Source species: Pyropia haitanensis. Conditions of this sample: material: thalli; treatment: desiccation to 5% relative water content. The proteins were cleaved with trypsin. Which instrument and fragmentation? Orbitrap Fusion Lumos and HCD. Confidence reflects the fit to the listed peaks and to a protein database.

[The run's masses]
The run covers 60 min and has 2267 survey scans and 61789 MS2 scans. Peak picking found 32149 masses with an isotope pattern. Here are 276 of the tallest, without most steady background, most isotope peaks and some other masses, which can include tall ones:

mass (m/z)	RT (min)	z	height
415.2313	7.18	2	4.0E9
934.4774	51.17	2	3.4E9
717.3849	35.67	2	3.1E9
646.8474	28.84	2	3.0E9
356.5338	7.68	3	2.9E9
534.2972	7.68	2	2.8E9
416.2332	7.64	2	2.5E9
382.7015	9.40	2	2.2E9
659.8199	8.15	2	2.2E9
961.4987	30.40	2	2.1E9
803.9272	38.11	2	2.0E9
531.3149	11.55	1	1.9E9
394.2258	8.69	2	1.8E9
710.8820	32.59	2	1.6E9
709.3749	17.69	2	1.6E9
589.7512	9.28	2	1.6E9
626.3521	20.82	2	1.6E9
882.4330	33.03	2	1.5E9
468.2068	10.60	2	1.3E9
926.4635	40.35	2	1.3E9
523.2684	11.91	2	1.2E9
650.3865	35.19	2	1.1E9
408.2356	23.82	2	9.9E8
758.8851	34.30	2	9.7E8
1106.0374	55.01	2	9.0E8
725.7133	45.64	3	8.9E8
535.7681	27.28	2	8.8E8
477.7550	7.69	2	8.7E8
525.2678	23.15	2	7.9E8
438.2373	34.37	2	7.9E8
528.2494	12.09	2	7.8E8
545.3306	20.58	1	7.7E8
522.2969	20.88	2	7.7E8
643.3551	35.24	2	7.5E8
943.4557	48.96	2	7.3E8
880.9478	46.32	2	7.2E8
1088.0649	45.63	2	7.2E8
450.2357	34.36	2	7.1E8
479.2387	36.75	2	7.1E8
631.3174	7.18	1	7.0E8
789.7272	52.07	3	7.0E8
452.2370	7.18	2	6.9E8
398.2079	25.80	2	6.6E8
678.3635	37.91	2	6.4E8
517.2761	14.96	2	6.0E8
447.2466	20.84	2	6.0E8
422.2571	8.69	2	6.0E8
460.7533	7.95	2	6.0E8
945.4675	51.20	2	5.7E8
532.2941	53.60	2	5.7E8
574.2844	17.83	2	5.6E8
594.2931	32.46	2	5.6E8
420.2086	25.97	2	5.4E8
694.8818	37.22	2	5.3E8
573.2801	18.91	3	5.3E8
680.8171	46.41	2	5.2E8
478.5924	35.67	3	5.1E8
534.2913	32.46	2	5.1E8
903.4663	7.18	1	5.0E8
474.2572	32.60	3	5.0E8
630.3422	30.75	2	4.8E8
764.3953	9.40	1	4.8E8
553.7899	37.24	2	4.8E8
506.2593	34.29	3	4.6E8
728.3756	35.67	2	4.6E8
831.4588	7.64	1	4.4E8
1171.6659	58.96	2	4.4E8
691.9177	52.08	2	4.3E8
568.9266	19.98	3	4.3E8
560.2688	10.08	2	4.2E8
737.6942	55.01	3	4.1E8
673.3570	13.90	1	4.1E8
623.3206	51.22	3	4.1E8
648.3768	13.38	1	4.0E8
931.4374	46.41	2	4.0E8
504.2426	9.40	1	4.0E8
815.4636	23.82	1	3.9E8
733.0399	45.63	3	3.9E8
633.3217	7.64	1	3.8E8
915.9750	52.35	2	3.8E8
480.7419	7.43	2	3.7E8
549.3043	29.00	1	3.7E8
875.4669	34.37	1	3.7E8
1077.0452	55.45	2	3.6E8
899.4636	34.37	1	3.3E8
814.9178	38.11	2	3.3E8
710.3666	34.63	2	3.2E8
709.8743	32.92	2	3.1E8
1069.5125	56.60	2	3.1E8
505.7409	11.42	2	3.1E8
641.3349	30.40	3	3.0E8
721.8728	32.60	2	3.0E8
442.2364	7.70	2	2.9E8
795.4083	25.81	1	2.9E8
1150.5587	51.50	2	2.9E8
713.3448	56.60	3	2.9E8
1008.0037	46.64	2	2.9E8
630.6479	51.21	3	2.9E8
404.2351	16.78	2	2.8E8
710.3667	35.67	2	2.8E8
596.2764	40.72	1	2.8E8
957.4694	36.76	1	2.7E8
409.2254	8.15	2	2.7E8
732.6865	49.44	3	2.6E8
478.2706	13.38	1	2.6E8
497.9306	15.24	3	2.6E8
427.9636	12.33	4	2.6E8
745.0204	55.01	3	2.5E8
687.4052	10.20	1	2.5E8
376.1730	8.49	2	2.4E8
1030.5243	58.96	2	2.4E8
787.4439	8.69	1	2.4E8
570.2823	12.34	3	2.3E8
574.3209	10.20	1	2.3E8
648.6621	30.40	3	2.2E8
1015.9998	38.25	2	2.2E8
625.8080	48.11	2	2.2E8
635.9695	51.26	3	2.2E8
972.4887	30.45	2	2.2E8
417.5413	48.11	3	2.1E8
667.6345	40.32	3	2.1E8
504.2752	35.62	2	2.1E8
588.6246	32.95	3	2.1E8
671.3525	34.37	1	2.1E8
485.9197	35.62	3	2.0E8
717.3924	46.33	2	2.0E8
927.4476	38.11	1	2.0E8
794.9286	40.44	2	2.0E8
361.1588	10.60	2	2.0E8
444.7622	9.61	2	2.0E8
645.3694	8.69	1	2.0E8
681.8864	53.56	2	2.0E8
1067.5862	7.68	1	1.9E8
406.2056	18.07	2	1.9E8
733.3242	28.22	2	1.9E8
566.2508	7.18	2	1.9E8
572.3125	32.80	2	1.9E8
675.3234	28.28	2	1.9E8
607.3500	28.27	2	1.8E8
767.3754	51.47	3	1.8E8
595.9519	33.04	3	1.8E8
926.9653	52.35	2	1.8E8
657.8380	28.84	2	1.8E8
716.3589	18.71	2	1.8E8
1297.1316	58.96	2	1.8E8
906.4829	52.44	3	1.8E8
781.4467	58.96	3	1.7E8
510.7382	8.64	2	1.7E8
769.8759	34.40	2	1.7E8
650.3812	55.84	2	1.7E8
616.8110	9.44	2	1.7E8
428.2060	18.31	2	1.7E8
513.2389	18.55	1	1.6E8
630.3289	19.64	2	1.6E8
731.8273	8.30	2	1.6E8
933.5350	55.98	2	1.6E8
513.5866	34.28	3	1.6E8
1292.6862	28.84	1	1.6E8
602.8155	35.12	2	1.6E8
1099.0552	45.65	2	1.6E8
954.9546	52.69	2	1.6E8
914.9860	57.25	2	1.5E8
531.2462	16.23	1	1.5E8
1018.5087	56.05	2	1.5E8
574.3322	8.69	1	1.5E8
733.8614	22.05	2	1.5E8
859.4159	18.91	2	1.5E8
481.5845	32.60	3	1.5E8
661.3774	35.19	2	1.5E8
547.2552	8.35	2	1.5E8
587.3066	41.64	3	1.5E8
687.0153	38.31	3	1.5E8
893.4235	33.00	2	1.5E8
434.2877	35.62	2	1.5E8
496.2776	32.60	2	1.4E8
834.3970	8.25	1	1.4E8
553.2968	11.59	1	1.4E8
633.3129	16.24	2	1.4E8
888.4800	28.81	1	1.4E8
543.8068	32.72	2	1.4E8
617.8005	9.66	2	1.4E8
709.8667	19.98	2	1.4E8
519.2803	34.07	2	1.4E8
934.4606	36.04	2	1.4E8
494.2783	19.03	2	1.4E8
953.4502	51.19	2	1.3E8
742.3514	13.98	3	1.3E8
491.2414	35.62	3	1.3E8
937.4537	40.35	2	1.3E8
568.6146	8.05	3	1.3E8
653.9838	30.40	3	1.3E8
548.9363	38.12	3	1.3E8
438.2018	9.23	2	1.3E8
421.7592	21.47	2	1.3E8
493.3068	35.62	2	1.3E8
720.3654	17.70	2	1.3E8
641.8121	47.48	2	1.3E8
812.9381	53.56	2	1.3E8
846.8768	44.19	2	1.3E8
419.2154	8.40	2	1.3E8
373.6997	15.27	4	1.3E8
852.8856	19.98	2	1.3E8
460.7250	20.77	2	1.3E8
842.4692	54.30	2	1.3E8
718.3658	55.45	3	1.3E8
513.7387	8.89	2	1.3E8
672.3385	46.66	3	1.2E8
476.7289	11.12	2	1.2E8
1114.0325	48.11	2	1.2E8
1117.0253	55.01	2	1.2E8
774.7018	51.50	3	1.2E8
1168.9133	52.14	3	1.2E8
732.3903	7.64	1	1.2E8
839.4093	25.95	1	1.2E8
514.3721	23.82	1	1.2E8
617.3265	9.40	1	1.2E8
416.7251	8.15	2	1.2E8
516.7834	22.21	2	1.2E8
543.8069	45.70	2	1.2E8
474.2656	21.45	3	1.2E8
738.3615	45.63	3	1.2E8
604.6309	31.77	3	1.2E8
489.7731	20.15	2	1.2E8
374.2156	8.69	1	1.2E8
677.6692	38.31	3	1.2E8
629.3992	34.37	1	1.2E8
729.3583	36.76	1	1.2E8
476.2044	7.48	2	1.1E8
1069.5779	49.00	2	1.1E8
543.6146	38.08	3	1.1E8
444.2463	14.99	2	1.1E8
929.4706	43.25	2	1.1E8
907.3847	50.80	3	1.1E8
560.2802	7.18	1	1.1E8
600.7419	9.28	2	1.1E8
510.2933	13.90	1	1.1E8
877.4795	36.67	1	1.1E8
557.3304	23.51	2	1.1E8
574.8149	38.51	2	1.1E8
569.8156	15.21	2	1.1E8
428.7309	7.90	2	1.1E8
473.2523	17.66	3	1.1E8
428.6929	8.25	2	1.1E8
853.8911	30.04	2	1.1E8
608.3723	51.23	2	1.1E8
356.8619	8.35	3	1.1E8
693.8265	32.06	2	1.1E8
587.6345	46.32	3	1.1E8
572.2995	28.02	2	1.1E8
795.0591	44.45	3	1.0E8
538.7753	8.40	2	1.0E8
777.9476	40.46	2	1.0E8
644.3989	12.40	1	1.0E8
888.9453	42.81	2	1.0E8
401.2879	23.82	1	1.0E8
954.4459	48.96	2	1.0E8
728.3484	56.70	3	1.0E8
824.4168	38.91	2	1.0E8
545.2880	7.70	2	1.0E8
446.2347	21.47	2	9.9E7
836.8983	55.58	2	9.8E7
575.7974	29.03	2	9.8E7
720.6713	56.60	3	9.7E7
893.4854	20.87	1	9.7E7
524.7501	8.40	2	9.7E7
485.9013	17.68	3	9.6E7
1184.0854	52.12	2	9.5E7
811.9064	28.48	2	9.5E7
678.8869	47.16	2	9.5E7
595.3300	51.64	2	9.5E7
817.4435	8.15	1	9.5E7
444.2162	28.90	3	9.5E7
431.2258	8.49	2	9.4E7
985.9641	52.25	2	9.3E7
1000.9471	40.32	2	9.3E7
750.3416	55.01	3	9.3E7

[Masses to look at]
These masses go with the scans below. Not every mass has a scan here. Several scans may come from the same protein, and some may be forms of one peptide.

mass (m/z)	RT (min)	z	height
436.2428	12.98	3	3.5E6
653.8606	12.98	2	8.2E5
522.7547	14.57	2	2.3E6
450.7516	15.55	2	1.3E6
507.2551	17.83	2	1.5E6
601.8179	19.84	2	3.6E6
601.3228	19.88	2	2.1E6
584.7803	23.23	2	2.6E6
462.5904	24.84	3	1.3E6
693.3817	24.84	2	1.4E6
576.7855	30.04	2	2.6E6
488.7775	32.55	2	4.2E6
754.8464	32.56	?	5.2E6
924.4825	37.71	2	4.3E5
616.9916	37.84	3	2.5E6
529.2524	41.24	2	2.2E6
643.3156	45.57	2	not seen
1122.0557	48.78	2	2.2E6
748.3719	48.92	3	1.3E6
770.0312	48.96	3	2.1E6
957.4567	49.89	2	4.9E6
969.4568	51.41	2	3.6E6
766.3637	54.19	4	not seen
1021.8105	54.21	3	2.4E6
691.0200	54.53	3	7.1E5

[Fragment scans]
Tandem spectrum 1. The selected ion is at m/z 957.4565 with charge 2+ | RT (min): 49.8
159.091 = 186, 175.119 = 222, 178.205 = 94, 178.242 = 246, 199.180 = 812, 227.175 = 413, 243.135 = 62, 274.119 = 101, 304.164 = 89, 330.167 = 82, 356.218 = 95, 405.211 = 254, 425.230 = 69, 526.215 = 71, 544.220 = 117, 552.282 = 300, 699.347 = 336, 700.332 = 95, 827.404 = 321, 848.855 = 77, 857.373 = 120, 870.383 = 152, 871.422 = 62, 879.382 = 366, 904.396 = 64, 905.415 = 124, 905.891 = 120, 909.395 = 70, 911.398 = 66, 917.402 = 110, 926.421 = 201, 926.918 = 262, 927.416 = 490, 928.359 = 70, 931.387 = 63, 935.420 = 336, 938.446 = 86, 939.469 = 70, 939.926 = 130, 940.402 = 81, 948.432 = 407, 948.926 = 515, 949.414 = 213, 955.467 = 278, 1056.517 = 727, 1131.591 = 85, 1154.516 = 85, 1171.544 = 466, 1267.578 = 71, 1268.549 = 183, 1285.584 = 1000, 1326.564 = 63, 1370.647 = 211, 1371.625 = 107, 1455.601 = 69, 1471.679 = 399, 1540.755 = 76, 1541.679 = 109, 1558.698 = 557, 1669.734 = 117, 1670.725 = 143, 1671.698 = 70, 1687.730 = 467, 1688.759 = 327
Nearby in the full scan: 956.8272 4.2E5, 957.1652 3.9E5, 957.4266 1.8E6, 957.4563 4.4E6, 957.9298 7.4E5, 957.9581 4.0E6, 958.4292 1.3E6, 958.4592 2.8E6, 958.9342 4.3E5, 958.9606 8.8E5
Assignment: LIESWNDTQQFFTER (confidence 99%)
Source protein: Uncharacterized protein (I4F81_011762, A0ACC3CG76, Pyropia yezoensis)
Explained peaks: immonium W at 159.091; y1 at 175.119; a2 at 199.180; b2 at 227.175; internal IE at 243.135; internal SW at 274.119; y2 at 304.164; internal IES at 330.167; b3 at 356.218; y3 at 405.211; y4 at 552.282; y5 at 699.347; y6 at 827.404; y7-NH3 at 938.446; y7 at 955.467; y8 at 1056.517; y9-NH3 at 1154.516; y9 at 1171.544; y10-H2O at 1267.578; y10-NH3 at 1268.549; y10 at 1285.584; y11 at 1471.679; y12-NH3 at 1541.679; y12 at 1558.698; y13-H2O at 1669.734; y13-NH3 at 1670.725; y13 at 1687.730

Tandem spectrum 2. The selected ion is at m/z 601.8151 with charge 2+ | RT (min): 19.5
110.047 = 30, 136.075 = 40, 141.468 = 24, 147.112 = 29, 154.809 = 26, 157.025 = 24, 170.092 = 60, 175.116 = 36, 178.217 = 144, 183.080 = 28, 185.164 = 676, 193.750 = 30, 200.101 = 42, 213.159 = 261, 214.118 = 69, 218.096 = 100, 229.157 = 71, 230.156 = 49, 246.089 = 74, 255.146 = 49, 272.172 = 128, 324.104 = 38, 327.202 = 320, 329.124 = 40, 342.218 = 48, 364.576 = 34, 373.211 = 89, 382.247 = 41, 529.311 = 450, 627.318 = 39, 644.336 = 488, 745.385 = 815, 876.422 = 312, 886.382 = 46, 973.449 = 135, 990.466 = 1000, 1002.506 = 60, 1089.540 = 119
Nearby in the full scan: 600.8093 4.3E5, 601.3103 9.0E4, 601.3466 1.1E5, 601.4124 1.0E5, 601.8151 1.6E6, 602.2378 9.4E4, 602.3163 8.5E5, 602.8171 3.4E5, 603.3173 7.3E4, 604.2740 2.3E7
Assignment: IVNMTN[Deamidated]GVTPR (confidence 99%)
Source protein: Uncharacterized protein (I4F81_011762, A0ACC3CG76, Pyropia yezoensis)
Explained peaks: y1 at 175.116; a2 at 185.164; b2 at 213.159; internal VN at 214.118; internal NM-CO at 218.096; internal NM at 246.089; y2-NH3 at 255.146; y2 at 272.172; b3 at 327.202; y5 at 529.311; y6-NH3 at 627.318; y6 at 644.336; y7 at 745.385; y8 at 876.422; y9-NH3 at 973.449; y9 at 990.466; y10 at 1089.540

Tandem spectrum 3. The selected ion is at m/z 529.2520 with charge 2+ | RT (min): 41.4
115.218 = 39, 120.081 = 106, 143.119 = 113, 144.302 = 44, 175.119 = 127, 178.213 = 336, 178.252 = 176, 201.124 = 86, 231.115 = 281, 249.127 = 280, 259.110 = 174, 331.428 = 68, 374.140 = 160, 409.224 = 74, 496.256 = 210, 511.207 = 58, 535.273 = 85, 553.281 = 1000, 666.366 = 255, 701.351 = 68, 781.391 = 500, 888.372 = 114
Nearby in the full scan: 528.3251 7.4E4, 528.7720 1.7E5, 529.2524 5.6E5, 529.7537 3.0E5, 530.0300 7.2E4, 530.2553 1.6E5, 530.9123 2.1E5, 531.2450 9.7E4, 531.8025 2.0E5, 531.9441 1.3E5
Assignment: EFDLGSFSR (confidence 99%)
Source protein: Uncharacterized protein (I4F81_011762, A0ACC3CG76, Pyropia yezoensis)
Explained peaks: immonium F at 120.081; y1 at 175.119; a2 at 249.127; b2-H2O at 259.110; b3-H2O at 374.140; y3 at 409.224; y4 at 496.256; y5-H2O at 535.273; y5 at 553.281; y6 at 666.366; y7 at 781.391

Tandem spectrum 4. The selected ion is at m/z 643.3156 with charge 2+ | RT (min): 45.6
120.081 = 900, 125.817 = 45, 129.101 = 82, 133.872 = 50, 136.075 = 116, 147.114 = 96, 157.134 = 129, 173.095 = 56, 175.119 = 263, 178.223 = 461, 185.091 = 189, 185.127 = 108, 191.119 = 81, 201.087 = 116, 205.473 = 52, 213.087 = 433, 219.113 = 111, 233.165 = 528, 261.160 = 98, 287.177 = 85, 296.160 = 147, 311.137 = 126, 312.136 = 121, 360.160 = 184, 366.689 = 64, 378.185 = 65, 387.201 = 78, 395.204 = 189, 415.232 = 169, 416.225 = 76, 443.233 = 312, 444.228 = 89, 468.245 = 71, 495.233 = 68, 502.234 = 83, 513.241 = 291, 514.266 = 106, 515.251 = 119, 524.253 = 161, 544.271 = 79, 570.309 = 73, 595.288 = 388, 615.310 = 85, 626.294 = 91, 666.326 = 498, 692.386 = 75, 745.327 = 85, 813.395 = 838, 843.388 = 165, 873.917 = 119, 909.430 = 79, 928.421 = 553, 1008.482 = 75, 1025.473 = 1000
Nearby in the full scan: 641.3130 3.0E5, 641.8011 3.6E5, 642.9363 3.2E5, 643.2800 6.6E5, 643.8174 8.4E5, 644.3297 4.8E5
Assignment: LFPDFAAEGYR (confidence 99%)
Source protein: Uncharacterized protein (I4F81_011762, A0ACC3CG76, Pyropia yezoensis)
Explained peaks: immonium F at 120.081; immonium Y at 136.075; internal AE-CO at 173.095; y1 at 175.119; internal PD-CO at 185.091; internal FA-CO at 191.119; internal AE at 201.087; internal PD at 213.087; internal FA at 219.113; a2 at 233.165; b2 at 261.160; internal FPD at 360.160; y3 at 395.204; internal PDFAA at 502.234; y9^2+ at 513.241; y4 at 524.253; y5 at 595.288; y6 at 666.326; y7 at 813.395; y8 at 928.421; y9 at 1025.473

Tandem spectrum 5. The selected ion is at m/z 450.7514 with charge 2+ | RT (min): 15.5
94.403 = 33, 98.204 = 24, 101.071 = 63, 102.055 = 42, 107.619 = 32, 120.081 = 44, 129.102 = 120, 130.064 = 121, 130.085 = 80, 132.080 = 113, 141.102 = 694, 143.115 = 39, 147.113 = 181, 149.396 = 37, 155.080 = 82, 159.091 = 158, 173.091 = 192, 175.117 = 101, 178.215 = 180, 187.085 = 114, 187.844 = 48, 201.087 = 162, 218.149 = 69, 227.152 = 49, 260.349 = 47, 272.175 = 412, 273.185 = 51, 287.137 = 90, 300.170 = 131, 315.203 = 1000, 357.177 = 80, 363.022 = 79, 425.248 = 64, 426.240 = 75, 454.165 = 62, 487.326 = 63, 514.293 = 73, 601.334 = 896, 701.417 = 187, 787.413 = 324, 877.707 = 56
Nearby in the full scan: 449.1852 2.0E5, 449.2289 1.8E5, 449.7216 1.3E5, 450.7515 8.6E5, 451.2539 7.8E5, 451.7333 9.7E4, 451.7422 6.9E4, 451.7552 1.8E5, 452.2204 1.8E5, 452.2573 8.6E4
Assignment: LWSAQPAK (confidence 99%)
Source protein: Uncharacterized protein (I4F81_011762, A0ACC3CG76, Pyropia yezoensis)
Explained peaks: immonium Q at 101.071; y1-H2O at 129.102; y1-NH3 at 130.085; y1 at 147.113; immonium W at 159.091; y2 at 218.149; a2 at 272.175; internal SAQ at 287.137; b2 at 300.170; y3 at 315.203; y4-H2O at 425.248; y4-NH3 at 426.240; y5 at 514.293; y6 at 601.334; y7 at 787.413

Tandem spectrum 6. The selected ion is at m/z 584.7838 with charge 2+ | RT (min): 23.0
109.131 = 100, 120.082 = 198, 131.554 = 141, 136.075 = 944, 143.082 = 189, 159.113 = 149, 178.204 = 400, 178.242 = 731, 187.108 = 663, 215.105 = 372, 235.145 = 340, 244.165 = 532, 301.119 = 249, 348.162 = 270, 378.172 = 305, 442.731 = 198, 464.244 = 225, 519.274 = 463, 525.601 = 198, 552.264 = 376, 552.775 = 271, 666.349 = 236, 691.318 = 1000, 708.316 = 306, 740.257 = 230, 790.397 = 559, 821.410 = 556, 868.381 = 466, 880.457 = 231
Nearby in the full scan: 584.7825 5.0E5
Assignment: M[Oxidation]SIIEDGYPK (confidence 90%)
Source protein: Uncharacterized protein (I4F81_011762, A0ACC3CG76, Pyropia yezoensis)
Explained peaks: immonium Y at 136.075; y2 at 244.165; b3 at 348.162; y4 at 464.244; y6 at 708.316; y7 at 821.410

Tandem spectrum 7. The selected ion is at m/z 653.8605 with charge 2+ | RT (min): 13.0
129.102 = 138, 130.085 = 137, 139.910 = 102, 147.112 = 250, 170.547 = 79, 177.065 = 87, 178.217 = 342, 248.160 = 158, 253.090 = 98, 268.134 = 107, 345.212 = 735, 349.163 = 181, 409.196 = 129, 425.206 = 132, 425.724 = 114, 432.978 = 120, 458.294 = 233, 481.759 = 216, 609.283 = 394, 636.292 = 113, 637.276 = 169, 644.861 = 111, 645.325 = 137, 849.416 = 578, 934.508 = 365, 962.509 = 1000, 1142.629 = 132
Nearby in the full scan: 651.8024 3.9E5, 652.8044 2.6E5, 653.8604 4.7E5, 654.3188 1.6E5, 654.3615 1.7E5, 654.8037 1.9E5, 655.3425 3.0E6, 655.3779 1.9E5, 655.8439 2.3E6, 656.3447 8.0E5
Assignment: HDRPLTELPTK (confidence 99%)
Source protein: Uncharacterized protein (I4F81_011762, A0ACC3CG76, Pyropia yezoensis)
Explained peaks: y1-H2O at 129.102; y1-NH3 at 130.085; y1 at 147.112; y2 at 248.160; b2 at 253.090; y3 at 345.212; b3 at 409.196; b7^2+ at 425.206; y4 at 458.294; b8^2+ at 481.759; prec-H2O^2+ at 644.861; b7 at 849.416; a8 at 934.508; b8 at 962.509

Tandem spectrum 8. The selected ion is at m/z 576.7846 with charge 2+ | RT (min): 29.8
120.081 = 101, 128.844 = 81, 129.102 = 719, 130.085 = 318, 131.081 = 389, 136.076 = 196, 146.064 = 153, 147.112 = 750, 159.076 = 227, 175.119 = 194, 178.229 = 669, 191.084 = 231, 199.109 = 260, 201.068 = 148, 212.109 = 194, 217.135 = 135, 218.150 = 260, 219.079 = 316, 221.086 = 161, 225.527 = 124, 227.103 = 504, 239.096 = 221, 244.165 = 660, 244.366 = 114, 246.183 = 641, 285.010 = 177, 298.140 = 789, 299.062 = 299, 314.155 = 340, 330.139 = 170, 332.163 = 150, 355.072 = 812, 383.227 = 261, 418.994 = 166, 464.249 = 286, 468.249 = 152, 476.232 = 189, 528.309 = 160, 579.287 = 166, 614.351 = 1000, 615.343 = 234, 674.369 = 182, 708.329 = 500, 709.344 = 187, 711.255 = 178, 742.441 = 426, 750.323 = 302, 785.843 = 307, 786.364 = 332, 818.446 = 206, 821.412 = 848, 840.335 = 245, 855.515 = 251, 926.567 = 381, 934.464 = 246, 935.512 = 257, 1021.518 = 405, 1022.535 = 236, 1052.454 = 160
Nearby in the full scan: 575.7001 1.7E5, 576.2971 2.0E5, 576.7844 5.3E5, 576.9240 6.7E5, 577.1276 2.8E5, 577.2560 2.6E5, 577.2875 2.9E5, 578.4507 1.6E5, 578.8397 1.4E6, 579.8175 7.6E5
Compared with scan 6, this peptide measures about 16.00 Da lighter. The peaks in common include scan 6's y2 and y4. Shifted by that mass: scan 6's b3 to 332.163.
Assignment: MSIIEDGYPK (confidence 99%)
Source protein: Uncharacterized protein (I4F81_011762, A0ACC3CG76, Pyropia yezoensis)
Explained peaks: y1-H2O at 129.102; y1-NH3 at 130.085; immonium Y at 136.076; y1 at 147.112; a2 at 191.084; b2-H2O at 201.068; b2 at 219.079; y2 at 244.165; b3-H2O at 314.155; b3 at 332.163; y4 at 464.249; y9 at 1021.518

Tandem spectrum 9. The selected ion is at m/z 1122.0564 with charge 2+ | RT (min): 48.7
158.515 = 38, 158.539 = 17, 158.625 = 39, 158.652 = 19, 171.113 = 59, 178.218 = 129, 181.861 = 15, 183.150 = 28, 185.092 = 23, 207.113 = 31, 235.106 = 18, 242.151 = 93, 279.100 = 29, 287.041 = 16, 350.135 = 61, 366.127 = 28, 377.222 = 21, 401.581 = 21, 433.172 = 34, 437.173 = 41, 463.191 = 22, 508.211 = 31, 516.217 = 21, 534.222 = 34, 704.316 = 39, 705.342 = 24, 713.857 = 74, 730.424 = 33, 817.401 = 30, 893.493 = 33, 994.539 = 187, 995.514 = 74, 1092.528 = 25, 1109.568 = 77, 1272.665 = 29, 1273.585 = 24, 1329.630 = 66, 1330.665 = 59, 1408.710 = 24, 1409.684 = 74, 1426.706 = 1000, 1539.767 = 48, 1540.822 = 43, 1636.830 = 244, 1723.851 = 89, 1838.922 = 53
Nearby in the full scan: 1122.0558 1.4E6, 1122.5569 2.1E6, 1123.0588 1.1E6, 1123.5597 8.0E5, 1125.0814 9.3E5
Assignment: AVAYDSPIPGYDTYNTLNLR (confidence 99%)
Source protein: Uncharacterized protein (I4F81_011762, A0ACC3CG76, Pyropia yezoensis)
Explained peaks: b2 at 171.113; internal SP at 185.092; b3 at 242.151; internal YD at 279.100; internal AYD at 350.135; internal PGYD at 433.172; internal PGYDT at 534.222; b7 at 704.316; y12-NH3^2+ at 705.342; y12^2+ at 713.857; y6 at 730.424; b8 at 817.401; y7 at 893.493; y8 at 994.539; y9-NH3 at 1092.528; y9 at 1109.568; y11 at 1329.630; y12-H2O at 1408.710; y12-NH3 at 1409.684; y12 at 1426.706; y13 at 1539.767; y14 at 1636.830; y15 at 1723.851; y16 at 1838.922

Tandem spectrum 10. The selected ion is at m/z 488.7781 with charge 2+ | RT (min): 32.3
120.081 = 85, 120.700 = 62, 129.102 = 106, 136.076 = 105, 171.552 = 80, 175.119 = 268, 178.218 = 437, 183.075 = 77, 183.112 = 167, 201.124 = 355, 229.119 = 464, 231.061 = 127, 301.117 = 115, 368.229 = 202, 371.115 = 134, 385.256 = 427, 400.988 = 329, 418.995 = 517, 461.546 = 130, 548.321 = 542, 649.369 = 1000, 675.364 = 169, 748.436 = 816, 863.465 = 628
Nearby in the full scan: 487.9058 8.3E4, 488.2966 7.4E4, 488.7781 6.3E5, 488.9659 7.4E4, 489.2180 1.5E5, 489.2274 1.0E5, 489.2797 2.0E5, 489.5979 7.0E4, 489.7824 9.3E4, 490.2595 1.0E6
Assignment: LDVTYPIR (confidence 99%)
Source protein: Uncharacterized protein (I4F81_011762, A0ACC3CG76, Pyropia yezoensis)
Explained peaks: immonium Y at 136.076; y1 at 175.119; a2 at 201.124; b2 at 229.119; y3-NH3 at 368.229; y3 at 385.256; y4 at 548.321; y5 at 649.369; y6 at 748.436; y7 at 863.465

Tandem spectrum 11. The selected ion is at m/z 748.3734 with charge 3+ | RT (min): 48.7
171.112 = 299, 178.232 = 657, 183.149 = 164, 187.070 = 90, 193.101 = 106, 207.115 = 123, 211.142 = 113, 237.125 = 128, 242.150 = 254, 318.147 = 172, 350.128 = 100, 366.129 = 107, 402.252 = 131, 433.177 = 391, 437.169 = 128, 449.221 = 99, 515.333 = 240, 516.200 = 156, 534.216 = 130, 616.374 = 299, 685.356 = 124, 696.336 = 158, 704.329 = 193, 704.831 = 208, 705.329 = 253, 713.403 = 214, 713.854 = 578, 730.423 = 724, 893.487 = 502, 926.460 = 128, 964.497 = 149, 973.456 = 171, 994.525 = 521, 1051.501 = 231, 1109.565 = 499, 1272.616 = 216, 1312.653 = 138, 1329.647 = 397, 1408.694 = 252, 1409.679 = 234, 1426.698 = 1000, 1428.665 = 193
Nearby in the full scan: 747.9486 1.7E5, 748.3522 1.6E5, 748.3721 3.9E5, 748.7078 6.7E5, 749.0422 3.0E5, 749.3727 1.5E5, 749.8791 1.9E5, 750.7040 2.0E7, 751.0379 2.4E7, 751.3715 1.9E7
Same neutral mass as scan 9, in a different charge state and at about the same time. Recurring here: that scan's b7, y6, y7, y8, y9, y11, y12 and y12^2+.
Assignment: AVAYDSPIPGYDTYNTLNLR (confidence 99%)
Source protein: Uncharacterized protein (I4F81_011762, A0ACC3CG76, Pyropia yezoensis)
Explained peaks: b2 at 171.112; b3 at 242.150; internal PGY at 318.147; internal YDS at 366.129; y3 at 402.252; internal AYDS at 437.169; y4 at 515.333; y5 at 616.374; b7 at 704.329; y12-NH3^2+ at 705.329; y6-NH3 at 713.403; y12^2+ at 713.854; y6 at 730.423; y7 at 893.487; y8 at 994.525; y9 at 1109.565; y10 at 1272.616; y11 at 1329.647; y12-H2O at 1408.694; y12-NH3 at 1409.679; y12 at 1426.698

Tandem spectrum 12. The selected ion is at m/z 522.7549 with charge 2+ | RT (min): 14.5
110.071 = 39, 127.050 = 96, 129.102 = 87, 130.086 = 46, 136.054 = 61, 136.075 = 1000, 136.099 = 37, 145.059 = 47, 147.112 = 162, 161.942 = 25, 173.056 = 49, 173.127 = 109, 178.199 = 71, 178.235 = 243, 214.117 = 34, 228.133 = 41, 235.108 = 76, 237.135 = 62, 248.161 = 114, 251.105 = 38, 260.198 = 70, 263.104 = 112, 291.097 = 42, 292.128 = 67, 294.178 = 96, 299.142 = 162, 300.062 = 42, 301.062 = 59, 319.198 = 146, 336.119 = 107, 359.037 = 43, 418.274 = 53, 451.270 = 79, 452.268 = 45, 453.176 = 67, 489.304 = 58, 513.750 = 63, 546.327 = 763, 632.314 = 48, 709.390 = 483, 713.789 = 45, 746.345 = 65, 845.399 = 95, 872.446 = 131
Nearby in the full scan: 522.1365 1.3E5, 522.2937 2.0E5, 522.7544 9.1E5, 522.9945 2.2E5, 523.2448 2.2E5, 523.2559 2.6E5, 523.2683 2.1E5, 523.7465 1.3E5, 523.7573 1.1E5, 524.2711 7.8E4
Assignment: GDYYGAVATK (confidence 99%)
Source protein: Uncharacterized protein (I4F81_011762, A0ACC3CG76, Pyropia yezoensis)
Explained peaks: y1-H2O at 129.102; y1-NH3 at 130.086; immonium Y at 136.075; a2 at 145.059; y1 at 147.112; b2 at 173.056; internal GAV at 228.133; y2 at 248.161; internal YGA at 292.128; y3 at 319.198; b3 at 336.119; y5 at 489.304; prec-H2O^2+ at 513.750; y6 at 546.327; y7 at 709.390; y8 at 872.446

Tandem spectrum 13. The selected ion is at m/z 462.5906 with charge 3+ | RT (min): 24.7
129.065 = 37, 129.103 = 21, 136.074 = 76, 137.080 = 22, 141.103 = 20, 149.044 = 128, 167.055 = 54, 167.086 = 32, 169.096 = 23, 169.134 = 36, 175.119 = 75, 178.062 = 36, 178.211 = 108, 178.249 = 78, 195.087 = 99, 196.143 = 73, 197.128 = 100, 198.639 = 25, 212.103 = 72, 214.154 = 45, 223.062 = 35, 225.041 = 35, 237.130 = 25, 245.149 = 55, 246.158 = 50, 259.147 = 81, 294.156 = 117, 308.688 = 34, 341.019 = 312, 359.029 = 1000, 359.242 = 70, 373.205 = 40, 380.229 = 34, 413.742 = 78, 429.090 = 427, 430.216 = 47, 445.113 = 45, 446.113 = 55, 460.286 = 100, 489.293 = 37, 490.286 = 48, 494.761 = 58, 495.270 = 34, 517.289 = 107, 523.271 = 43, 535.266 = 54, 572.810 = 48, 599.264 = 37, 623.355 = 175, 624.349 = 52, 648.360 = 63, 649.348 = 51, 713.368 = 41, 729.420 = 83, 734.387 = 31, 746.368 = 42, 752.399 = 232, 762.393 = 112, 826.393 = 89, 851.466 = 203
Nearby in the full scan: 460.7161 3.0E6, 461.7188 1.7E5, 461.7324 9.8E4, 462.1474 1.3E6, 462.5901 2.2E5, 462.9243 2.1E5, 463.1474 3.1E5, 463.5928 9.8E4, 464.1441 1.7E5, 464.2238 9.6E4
Assignment: QIVGHVEYTLAR (confidence 99%)
Source protein: Uncharacterized protein (I4F81_011762, A0ACC3CG76, Pyropia yezoensis)
Explained peaks: immonium Y at 136.074; y1 at 175.119; a2 at 214.154; y2 at 246.158; b5-H2O^2+ at 259.147; internal VGH at 294.156; y3 at 359.242; b7-H2O^2+ at 373.205; b4-H2O at 380.229; y4 at 460.286; y8^2+ at 494.761; b5-H2O at 517.289; y9^2+ at 523.271; y10^2+ at 572.810; y5 at 623.355; y6-H2O at 734.387; b7-NH3 at 746.368; y6 at 752.399; y7 at 851.466

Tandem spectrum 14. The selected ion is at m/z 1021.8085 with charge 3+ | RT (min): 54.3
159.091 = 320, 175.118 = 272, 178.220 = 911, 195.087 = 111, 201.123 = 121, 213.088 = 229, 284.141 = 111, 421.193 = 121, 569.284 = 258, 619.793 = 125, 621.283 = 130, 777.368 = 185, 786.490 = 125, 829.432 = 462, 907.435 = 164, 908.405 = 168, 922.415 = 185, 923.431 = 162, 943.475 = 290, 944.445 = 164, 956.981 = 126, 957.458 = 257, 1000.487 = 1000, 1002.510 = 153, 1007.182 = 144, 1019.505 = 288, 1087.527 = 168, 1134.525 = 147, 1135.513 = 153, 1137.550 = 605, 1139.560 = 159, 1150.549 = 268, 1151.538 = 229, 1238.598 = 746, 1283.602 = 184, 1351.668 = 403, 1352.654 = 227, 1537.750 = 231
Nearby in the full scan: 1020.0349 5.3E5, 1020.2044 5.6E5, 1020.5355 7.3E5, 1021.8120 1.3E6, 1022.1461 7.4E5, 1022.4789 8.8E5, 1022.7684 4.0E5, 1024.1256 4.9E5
Assignment: LDPEGHQLEMPDYWLTHGNPWEIER picked at isotope +1 (confidence 90%)
Source protein: Uncharacterized protein (I4F81_011762, A0ACC3CG76, Pyropia yezoensis)
Explained peaks: immonium W at 159.091; y1 at 175.118; internal GH at 195.087; a2 at 201.123; internal DP at 213.088; internal PW at 284.141; y9^2+ at 569.284; y10^2+ at 619.793; y6 at 829.432; y7 at 943.475; y8 at 1000.487; y18-H2O^2+ at 1134.525; y9 at 1137.550; y10 at 1238.598; y11 at 1351.668; y12 at 1537.750

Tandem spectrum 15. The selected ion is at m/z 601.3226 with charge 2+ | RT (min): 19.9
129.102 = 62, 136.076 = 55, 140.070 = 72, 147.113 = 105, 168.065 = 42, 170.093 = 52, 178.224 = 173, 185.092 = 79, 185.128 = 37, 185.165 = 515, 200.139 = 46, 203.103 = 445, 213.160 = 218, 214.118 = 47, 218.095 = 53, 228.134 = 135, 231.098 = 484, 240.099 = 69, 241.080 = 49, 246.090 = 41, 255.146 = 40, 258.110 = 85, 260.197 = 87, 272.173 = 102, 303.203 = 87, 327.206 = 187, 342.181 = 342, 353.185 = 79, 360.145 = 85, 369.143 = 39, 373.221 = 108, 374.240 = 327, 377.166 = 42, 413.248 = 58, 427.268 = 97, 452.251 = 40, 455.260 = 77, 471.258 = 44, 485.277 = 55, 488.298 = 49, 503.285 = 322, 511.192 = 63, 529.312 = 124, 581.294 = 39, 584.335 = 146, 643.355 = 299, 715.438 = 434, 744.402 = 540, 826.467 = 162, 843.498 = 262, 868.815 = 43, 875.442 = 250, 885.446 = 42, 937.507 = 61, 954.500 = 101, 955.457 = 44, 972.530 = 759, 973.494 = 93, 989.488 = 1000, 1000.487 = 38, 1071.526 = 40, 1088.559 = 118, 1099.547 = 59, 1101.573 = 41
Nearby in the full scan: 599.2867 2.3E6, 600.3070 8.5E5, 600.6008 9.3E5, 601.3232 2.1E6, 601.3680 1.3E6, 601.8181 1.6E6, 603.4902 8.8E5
Against scan 2, this peptide measures about 0.99 Da lighter. Shared peaks include scan 2's b2, b3, y2 and y5. Moved by the same mass: scan 2's y6 to 643.355, y7 to 744.402, y8 to 875.442, y9 to 989.488, y10 to 1088.559.
Assignment: IVNMTNGVTPR (confidence 99%)
Source protein: Uncharacterized protein (I4F81_011762, A0ACC3CG76, Pyropia yezoensis)
Explained peaks: a2 at 185.165; b2 at 213.160; y2-NH3 at 255.146; y2 at 272.173; b3 at 327.206; y3 at 373.221; y4-NH3 at 455.260; y5 at 529.312; y6 at 643.355; y7 at 744.402; y8 at 875.442; y9 at 989.488; y10-NH3 at 1071.526; y10 at 1088.559

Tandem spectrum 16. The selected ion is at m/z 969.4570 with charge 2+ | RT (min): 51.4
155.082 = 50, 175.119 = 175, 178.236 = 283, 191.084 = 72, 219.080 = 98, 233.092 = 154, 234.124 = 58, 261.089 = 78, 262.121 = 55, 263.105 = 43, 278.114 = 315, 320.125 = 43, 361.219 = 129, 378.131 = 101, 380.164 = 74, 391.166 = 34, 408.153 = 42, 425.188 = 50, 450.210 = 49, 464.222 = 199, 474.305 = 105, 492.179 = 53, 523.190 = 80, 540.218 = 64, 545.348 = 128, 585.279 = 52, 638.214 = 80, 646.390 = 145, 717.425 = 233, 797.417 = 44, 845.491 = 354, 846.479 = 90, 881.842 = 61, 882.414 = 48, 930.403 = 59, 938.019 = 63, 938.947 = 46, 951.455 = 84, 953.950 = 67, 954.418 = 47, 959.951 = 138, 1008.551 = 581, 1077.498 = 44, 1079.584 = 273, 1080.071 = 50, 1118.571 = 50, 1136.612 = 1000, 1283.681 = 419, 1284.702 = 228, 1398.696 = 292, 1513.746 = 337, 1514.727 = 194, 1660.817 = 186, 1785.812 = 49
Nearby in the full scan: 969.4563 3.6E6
Assignment: YNFDDFGAYQATALSVR (confidence 99%)
Source protein: Uncharacterized protein (I4F81_011762, A0ACC3CG76, Pyropia yezoensis)
Explained peaks: y1 at 175.119; internal NF-CO at 234.124; b2-NH3 at 261.089; internal NF at 262.121; internal FD at 263.105; b2 at 278.114; internal DFG at 320.125; y3 at 361.219; internal FDD at 378.131; b3-NH3 at 408.153; b3 at 425.188; y4 at 474.305; b4-NH3 at 523.190; b4 at 540.218; y5 at 545.348; b5-NH3 at 638.214; y6 at 646.390; y7 at 717.425; y8 at 845.491; y9 at 1008.551; y10 at 1079.584; y11 at 1136.612; y12 at 1283.681; y13 at 1398.696; y14 at 1513.746; y15 at 1660.817

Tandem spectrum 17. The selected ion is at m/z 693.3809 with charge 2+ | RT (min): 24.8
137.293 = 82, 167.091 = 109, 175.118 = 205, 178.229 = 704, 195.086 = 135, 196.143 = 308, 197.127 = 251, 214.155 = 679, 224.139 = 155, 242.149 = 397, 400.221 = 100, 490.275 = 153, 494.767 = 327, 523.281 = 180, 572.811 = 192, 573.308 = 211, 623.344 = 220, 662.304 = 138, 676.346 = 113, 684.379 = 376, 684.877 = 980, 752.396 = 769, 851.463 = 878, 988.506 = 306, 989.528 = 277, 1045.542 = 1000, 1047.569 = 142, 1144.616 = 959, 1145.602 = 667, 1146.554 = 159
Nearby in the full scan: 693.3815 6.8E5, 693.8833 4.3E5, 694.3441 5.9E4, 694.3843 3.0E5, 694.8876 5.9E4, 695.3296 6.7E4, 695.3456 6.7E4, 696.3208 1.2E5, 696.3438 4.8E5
Same neutral mass as scan 13, at another charge and at about the same time. The peaks in common include that scan's y1, y5, y6, y7, y8^2+, y9^2+ and y10^2+.
Assignment: QIVGHVEYTLAR (confidence 99%)
Source protein: Uncharacterized protein (I4F81_011762, A0ACC3CG76, Pyropia yezoensis)
Explained peaks: y1 at 175.118; internal GH at 195.086; a2 at 214.155; b2-H2O at 224.139; b2 at 242.149; y8^2+ at 494.767; y9^2+ at 523.281; y10^2+ at 572.811; y10^2+ iso1 at 573.308; y5 at 623.344; prec-H2O^2+ at 684.379; prec-NH3^2+ at 684.877; y6 at 752.396; y7 at 851.463; y8 at 988.506; y9 at 1045.542; y10 at 1144.616

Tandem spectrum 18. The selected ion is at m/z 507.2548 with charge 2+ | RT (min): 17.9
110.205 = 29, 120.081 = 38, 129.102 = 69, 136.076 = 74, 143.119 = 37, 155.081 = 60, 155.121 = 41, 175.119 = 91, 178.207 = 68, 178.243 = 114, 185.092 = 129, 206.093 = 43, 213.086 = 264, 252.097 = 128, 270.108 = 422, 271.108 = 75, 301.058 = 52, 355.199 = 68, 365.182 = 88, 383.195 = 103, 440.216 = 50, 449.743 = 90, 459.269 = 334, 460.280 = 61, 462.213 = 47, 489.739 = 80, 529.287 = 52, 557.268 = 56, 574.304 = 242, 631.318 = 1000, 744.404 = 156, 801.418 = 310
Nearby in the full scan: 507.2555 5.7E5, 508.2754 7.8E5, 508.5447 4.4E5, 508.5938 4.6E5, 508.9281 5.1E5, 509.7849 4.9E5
Assignment: DPGLGN[Deamidated]GGLGR (confidence 99%)
Source protein: Uncharacterized protein (I4F81_011762, A0ACC3CG76, Pyropia yezoensis)
Explained peaks: internal PG at 155.081; y1 at 175.119; a2 at 185.092; b2 at 213.086; b3-H2O at 252.097; b3 at 270.108; a4 at 355.199; b4-H2O at 365.182; b4 at 383.195; b5 at 440.216; y10^2+ at 449.743; y5 at 459.269; y6-NH3 at 557.268; y6 at 574.304; y7 at 631.318; y8 at 744.404; y9 at 801.418

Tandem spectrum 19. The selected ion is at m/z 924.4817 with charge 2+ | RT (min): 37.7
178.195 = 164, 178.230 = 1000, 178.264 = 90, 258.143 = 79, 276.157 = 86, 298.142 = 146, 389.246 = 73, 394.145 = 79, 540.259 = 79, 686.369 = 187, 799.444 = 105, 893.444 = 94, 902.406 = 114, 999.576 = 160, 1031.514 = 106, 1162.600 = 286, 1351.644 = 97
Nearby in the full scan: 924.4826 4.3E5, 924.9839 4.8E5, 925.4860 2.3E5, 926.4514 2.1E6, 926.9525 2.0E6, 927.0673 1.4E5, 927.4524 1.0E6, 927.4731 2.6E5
Assignment: VFSYTNHTVLPEALEK (confidence 90%)
Source protein: Uncharacterized protein (I4F81_011762, A0ACC3CG76, Pyropia yezoensis)
Explained peaks: y2-H2O at 258.143; y2 at 276.157; internal PEA at 298.142; y3 at 389.246; y6 at 686.369; y7 at 799.444; y9 at 999.576; b9-H2O at 1031.514; b10 at 1162.600

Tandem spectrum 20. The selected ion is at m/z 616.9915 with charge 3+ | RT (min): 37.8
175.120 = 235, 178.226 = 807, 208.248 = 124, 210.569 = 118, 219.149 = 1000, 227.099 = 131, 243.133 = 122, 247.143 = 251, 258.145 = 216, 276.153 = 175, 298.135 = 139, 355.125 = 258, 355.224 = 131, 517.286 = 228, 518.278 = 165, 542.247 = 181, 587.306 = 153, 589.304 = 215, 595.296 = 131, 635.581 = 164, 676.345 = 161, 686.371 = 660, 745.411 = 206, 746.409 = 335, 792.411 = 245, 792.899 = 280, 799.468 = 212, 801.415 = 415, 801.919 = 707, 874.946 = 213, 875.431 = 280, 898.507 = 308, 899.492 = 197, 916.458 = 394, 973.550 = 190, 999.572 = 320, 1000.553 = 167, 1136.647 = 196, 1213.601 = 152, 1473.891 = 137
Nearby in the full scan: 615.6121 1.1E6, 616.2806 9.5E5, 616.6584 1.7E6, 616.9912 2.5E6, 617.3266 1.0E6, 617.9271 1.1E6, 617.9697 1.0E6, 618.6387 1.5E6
Assignment: VFSYTNHTVLPEALEK picked at isotope +1 (confidence 99%)
Source protein: Uncharacterized protein (I4F81_011762, A0ACC3CG76, Pyropia yezoensis)
Explained peaks: a2 at 219.149; internal LE at 243.133; b2 at 247.143; y2-H2O at 258.145; y2 at 276.153; y6 at 686.371; y14-H2O^2+ at 792.411; y14-NH3^2+ at 792.899; y7 at 799.468; y14^2+ at 801.415; y14^2+ iso1 at 801.919; y15^2+ at 874.946; y8 at 898.507; y9 at 999.572; y10 at 1136.647

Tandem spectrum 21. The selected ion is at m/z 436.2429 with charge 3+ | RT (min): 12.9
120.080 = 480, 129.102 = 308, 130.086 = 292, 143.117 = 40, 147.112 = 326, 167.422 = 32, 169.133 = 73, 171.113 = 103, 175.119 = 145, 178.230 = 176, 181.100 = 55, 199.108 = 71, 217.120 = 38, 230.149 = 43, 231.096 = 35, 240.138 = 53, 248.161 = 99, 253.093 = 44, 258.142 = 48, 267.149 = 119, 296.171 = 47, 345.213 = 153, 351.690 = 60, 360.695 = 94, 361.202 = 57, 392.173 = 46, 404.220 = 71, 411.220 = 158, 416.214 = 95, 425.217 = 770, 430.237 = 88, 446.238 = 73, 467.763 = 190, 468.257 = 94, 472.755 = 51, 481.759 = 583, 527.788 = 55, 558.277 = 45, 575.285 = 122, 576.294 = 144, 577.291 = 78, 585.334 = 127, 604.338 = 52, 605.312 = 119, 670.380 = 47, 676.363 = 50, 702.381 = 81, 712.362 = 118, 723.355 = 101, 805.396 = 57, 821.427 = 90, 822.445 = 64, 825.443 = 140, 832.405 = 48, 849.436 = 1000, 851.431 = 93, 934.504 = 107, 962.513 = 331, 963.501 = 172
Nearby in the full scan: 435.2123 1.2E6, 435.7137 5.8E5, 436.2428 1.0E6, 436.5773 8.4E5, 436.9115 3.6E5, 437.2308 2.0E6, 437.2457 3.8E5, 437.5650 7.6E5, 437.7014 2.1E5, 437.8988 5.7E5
Same neutral mass as scan 7, at another charge and at about the same time. Shared peaks include that scan's b2, b7^2+, b8, b8^2+, y1, y2 and y3.
Assignment: HDRPLTELPTK (confidence 99%)
Source protein: Uncharacterized protein (I4F81_011762, A0ACC3CG76, Pyropia yezoensis)
Explained peaks: y1-H2O at 129.102; y1-NH3 at 130.086; y1 at 147.112; internal PT-CO at 171.113; internal PT-H2O at 181.100; internal PT at 199.108; y2-H2O at 230.149; internal TE at 231.096; y2 at 248.161; b2 at 253.093; y3 at 345.213; b6-H2O^2+ at 351.690; b6^2+ at 360.695; b3-NH3 at 392.173; b7-H2O^2+ at 416.214; b7^2+ at 425.217; prec-H2O^3+ at 430.237; b8-H2O^2+ at 472.755; b8^2+ at 481.759; y10^2+ at 585.334; y6-H2O at 670.380; b6-H2O at 702.381; a7 at 821.427; b7-NH3 at 832.405; b7 at 849.436; b8 at 962.513

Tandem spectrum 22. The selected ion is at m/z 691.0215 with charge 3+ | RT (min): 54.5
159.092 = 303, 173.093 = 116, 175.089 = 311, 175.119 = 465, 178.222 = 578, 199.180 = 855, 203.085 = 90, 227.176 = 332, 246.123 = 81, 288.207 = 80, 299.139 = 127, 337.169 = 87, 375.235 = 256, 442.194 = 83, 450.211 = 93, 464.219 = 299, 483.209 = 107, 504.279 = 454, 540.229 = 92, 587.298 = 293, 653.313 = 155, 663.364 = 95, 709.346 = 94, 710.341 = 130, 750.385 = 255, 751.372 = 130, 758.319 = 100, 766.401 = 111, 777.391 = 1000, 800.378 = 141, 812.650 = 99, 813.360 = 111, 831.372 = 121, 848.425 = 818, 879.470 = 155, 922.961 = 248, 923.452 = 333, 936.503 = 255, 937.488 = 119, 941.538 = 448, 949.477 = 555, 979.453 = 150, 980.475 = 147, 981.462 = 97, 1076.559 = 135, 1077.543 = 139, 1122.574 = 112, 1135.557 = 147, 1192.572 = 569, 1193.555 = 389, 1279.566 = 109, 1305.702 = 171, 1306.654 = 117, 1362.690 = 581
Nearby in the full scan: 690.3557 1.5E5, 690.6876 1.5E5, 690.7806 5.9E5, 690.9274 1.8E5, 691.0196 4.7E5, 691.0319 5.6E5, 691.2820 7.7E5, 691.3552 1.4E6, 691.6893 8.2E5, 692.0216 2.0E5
Assignment: LLMDVHGLGWTASWETVR (confidence 99%)
Source protein: Uncharacterized protein (I4F81_011762, A0ACC3CG76, Pyropia yezoensis)
Explained peaks: immonium W at 159.092; internal TA at 173.093; y1 at 175.119; a2 at 199.180; b2 at 227.176; y5-NH3^2+ at 337.169; y3 at 375.235; y4 at 504.279; y13^2+ at 750.385; b7 at 766.401; y6 at 777.391; y7 at 848.425; b8 at 879.470; b9 at 936.503; y8 at 949.477; b10 at 1122.574; y9 at 1135.557; y10 at 1192.572; y12 at 1362.690

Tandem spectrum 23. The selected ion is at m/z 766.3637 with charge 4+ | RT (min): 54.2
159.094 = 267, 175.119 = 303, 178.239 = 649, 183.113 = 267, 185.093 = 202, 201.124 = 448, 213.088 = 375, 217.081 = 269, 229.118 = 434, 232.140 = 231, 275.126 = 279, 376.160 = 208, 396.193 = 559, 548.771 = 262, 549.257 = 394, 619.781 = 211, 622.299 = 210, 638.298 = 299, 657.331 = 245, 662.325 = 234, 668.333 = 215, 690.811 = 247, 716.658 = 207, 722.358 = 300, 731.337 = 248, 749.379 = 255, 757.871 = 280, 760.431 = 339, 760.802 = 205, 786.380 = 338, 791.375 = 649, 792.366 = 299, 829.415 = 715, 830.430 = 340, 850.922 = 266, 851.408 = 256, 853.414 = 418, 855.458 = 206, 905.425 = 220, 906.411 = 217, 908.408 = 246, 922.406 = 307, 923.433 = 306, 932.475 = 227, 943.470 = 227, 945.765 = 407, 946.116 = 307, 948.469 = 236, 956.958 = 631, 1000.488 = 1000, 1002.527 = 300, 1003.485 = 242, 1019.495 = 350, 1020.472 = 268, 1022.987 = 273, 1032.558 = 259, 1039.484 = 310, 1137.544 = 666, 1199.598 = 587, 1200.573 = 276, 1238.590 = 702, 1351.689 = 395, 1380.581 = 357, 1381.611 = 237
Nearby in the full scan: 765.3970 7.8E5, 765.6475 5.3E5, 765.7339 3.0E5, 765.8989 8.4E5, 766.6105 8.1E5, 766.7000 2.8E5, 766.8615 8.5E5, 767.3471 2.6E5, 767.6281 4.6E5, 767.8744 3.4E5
Assignment: LDPEGHQLEMPDYWLTHGNPWEIER (confidence 90%)
Source protein: Uncharacterized protein (I4F81_011762, A0ACC3CG76, Pyropia yezoensis)
Explained peaks: immonium W at 159.094; y1 at 175.119; a2 at 201.124; b2 at 229.118; y15^3+ at 638.298; internal PEGHQL at 662.325; y6 at 829.415; y13^2+ at 850.922; y14^2+ at 908.408; y7 at 943.470; y15^2+ at 956.958; y8 at 1000.488; b9 at 1019.495; y9 at 1137.544; y10 at 1238.590; y11 at 1351.689

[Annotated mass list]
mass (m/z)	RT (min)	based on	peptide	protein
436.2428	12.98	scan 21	HDRPLTELPTK	Uncharacterized protein (A0ACC3CG76)
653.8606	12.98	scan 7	HDRPLTELPTK	Uncharacterized protein (A0ACC3CG76)
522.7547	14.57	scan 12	GDYYGAVATK	Uncharacterized protein (A0ACC3CG76)
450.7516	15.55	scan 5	LWSAQPAK	Uncharacterized protein (A0ACC3CG76)
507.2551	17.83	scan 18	DPGLGN[Deamidated]GGLGR	Uncharacterized protein (A0ACC3CG76)
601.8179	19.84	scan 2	IVNMTN[Deamidated]GVTPR	Uncharacterized protein (A0ACC3CG76)
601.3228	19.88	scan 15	IVNMTNGVTPR	Uncharacterized protein (A0ACC3CG76)
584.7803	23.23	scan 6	M[Oxidation]SIIEDGYPK	Uncharacterized protein (A0ACC3CG76)
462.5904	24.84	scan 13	QIVGHVEYTLAR	Uncharacterized protein (A0ACC3CG76)
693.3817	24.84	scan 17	QIVGHVEYTLAR	Uncharacterized protein (A0ACC3CG76)
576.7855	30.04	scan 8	MSIIEDGYPK	Uncharacterized protein (A0ACC3CG76)
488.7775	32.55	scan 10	LDVTYPIR	Uncharacterized protein (A0ACC3CG76)
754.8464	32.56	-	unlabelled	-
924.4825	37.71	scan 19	VFSYTNHTVLPEALEK	Uncharacterized protein (A0ACC3CG76)
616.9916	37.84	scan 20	VFSYTNHTVLPEALEK picked at isotope +1	Uncharacterized protein (A0ACC3CG76)
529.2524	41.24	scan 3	EFDLGSFSR	Uncharacterized protein (A0ACC3CG76)
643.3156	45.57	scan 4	LFPDFAAEGYR	Uncharacterized protein (A0ACC3CG76)
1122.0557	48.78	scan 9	AVAYDSPIPGYDTYNTLNLR	Uncharacterized protein (A0ACC3CG76)
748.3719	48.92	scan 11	AVAYDSPIPGYDTYNTLNLR	Uncharacterized protein (A0ACC3CG76)
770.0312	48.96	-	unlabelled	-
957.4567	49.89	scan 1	LIESWNDTQQFFTER	Uncharacterized protein (A0ACC3CG76)
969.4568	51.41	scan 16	YNFDDFGAYQATALSVR	Uncharacterized protein (A0ACC3CG76)
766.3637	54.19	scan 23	LDPEGHQLEMPDYWLTHGNPWEIER	Uncharacterized protein (A0ACC3CG76)
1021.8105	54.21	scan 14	LDPEGHQLEMPDYWLTHGNPWEIER picked at isotope +1	Uncharacterized protein (A0ACC3CG76)
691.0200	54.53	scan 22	LLMDVHGLGWTASWETVR	Uncharacterized protein (A0ACC3CG76)

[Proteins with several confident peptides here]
- Scans 1, 2, 3, 4, 5, 6, 7, 8, 9, 10, 11, 12, 13, 14, 15, 16, 17, 18, 19, 20, 21, 22 and 23: 16 peptides of Uncharacterized protein (I4F81_011762, A0ACC3CG76, Pyropia yezoensis). These scans cover residues 66-77, 80-96, 99-113, 164-174, 206-238, 260-306, 351-361, 381-398, 400-415, 457-466 and 496-517 of its 883 residues.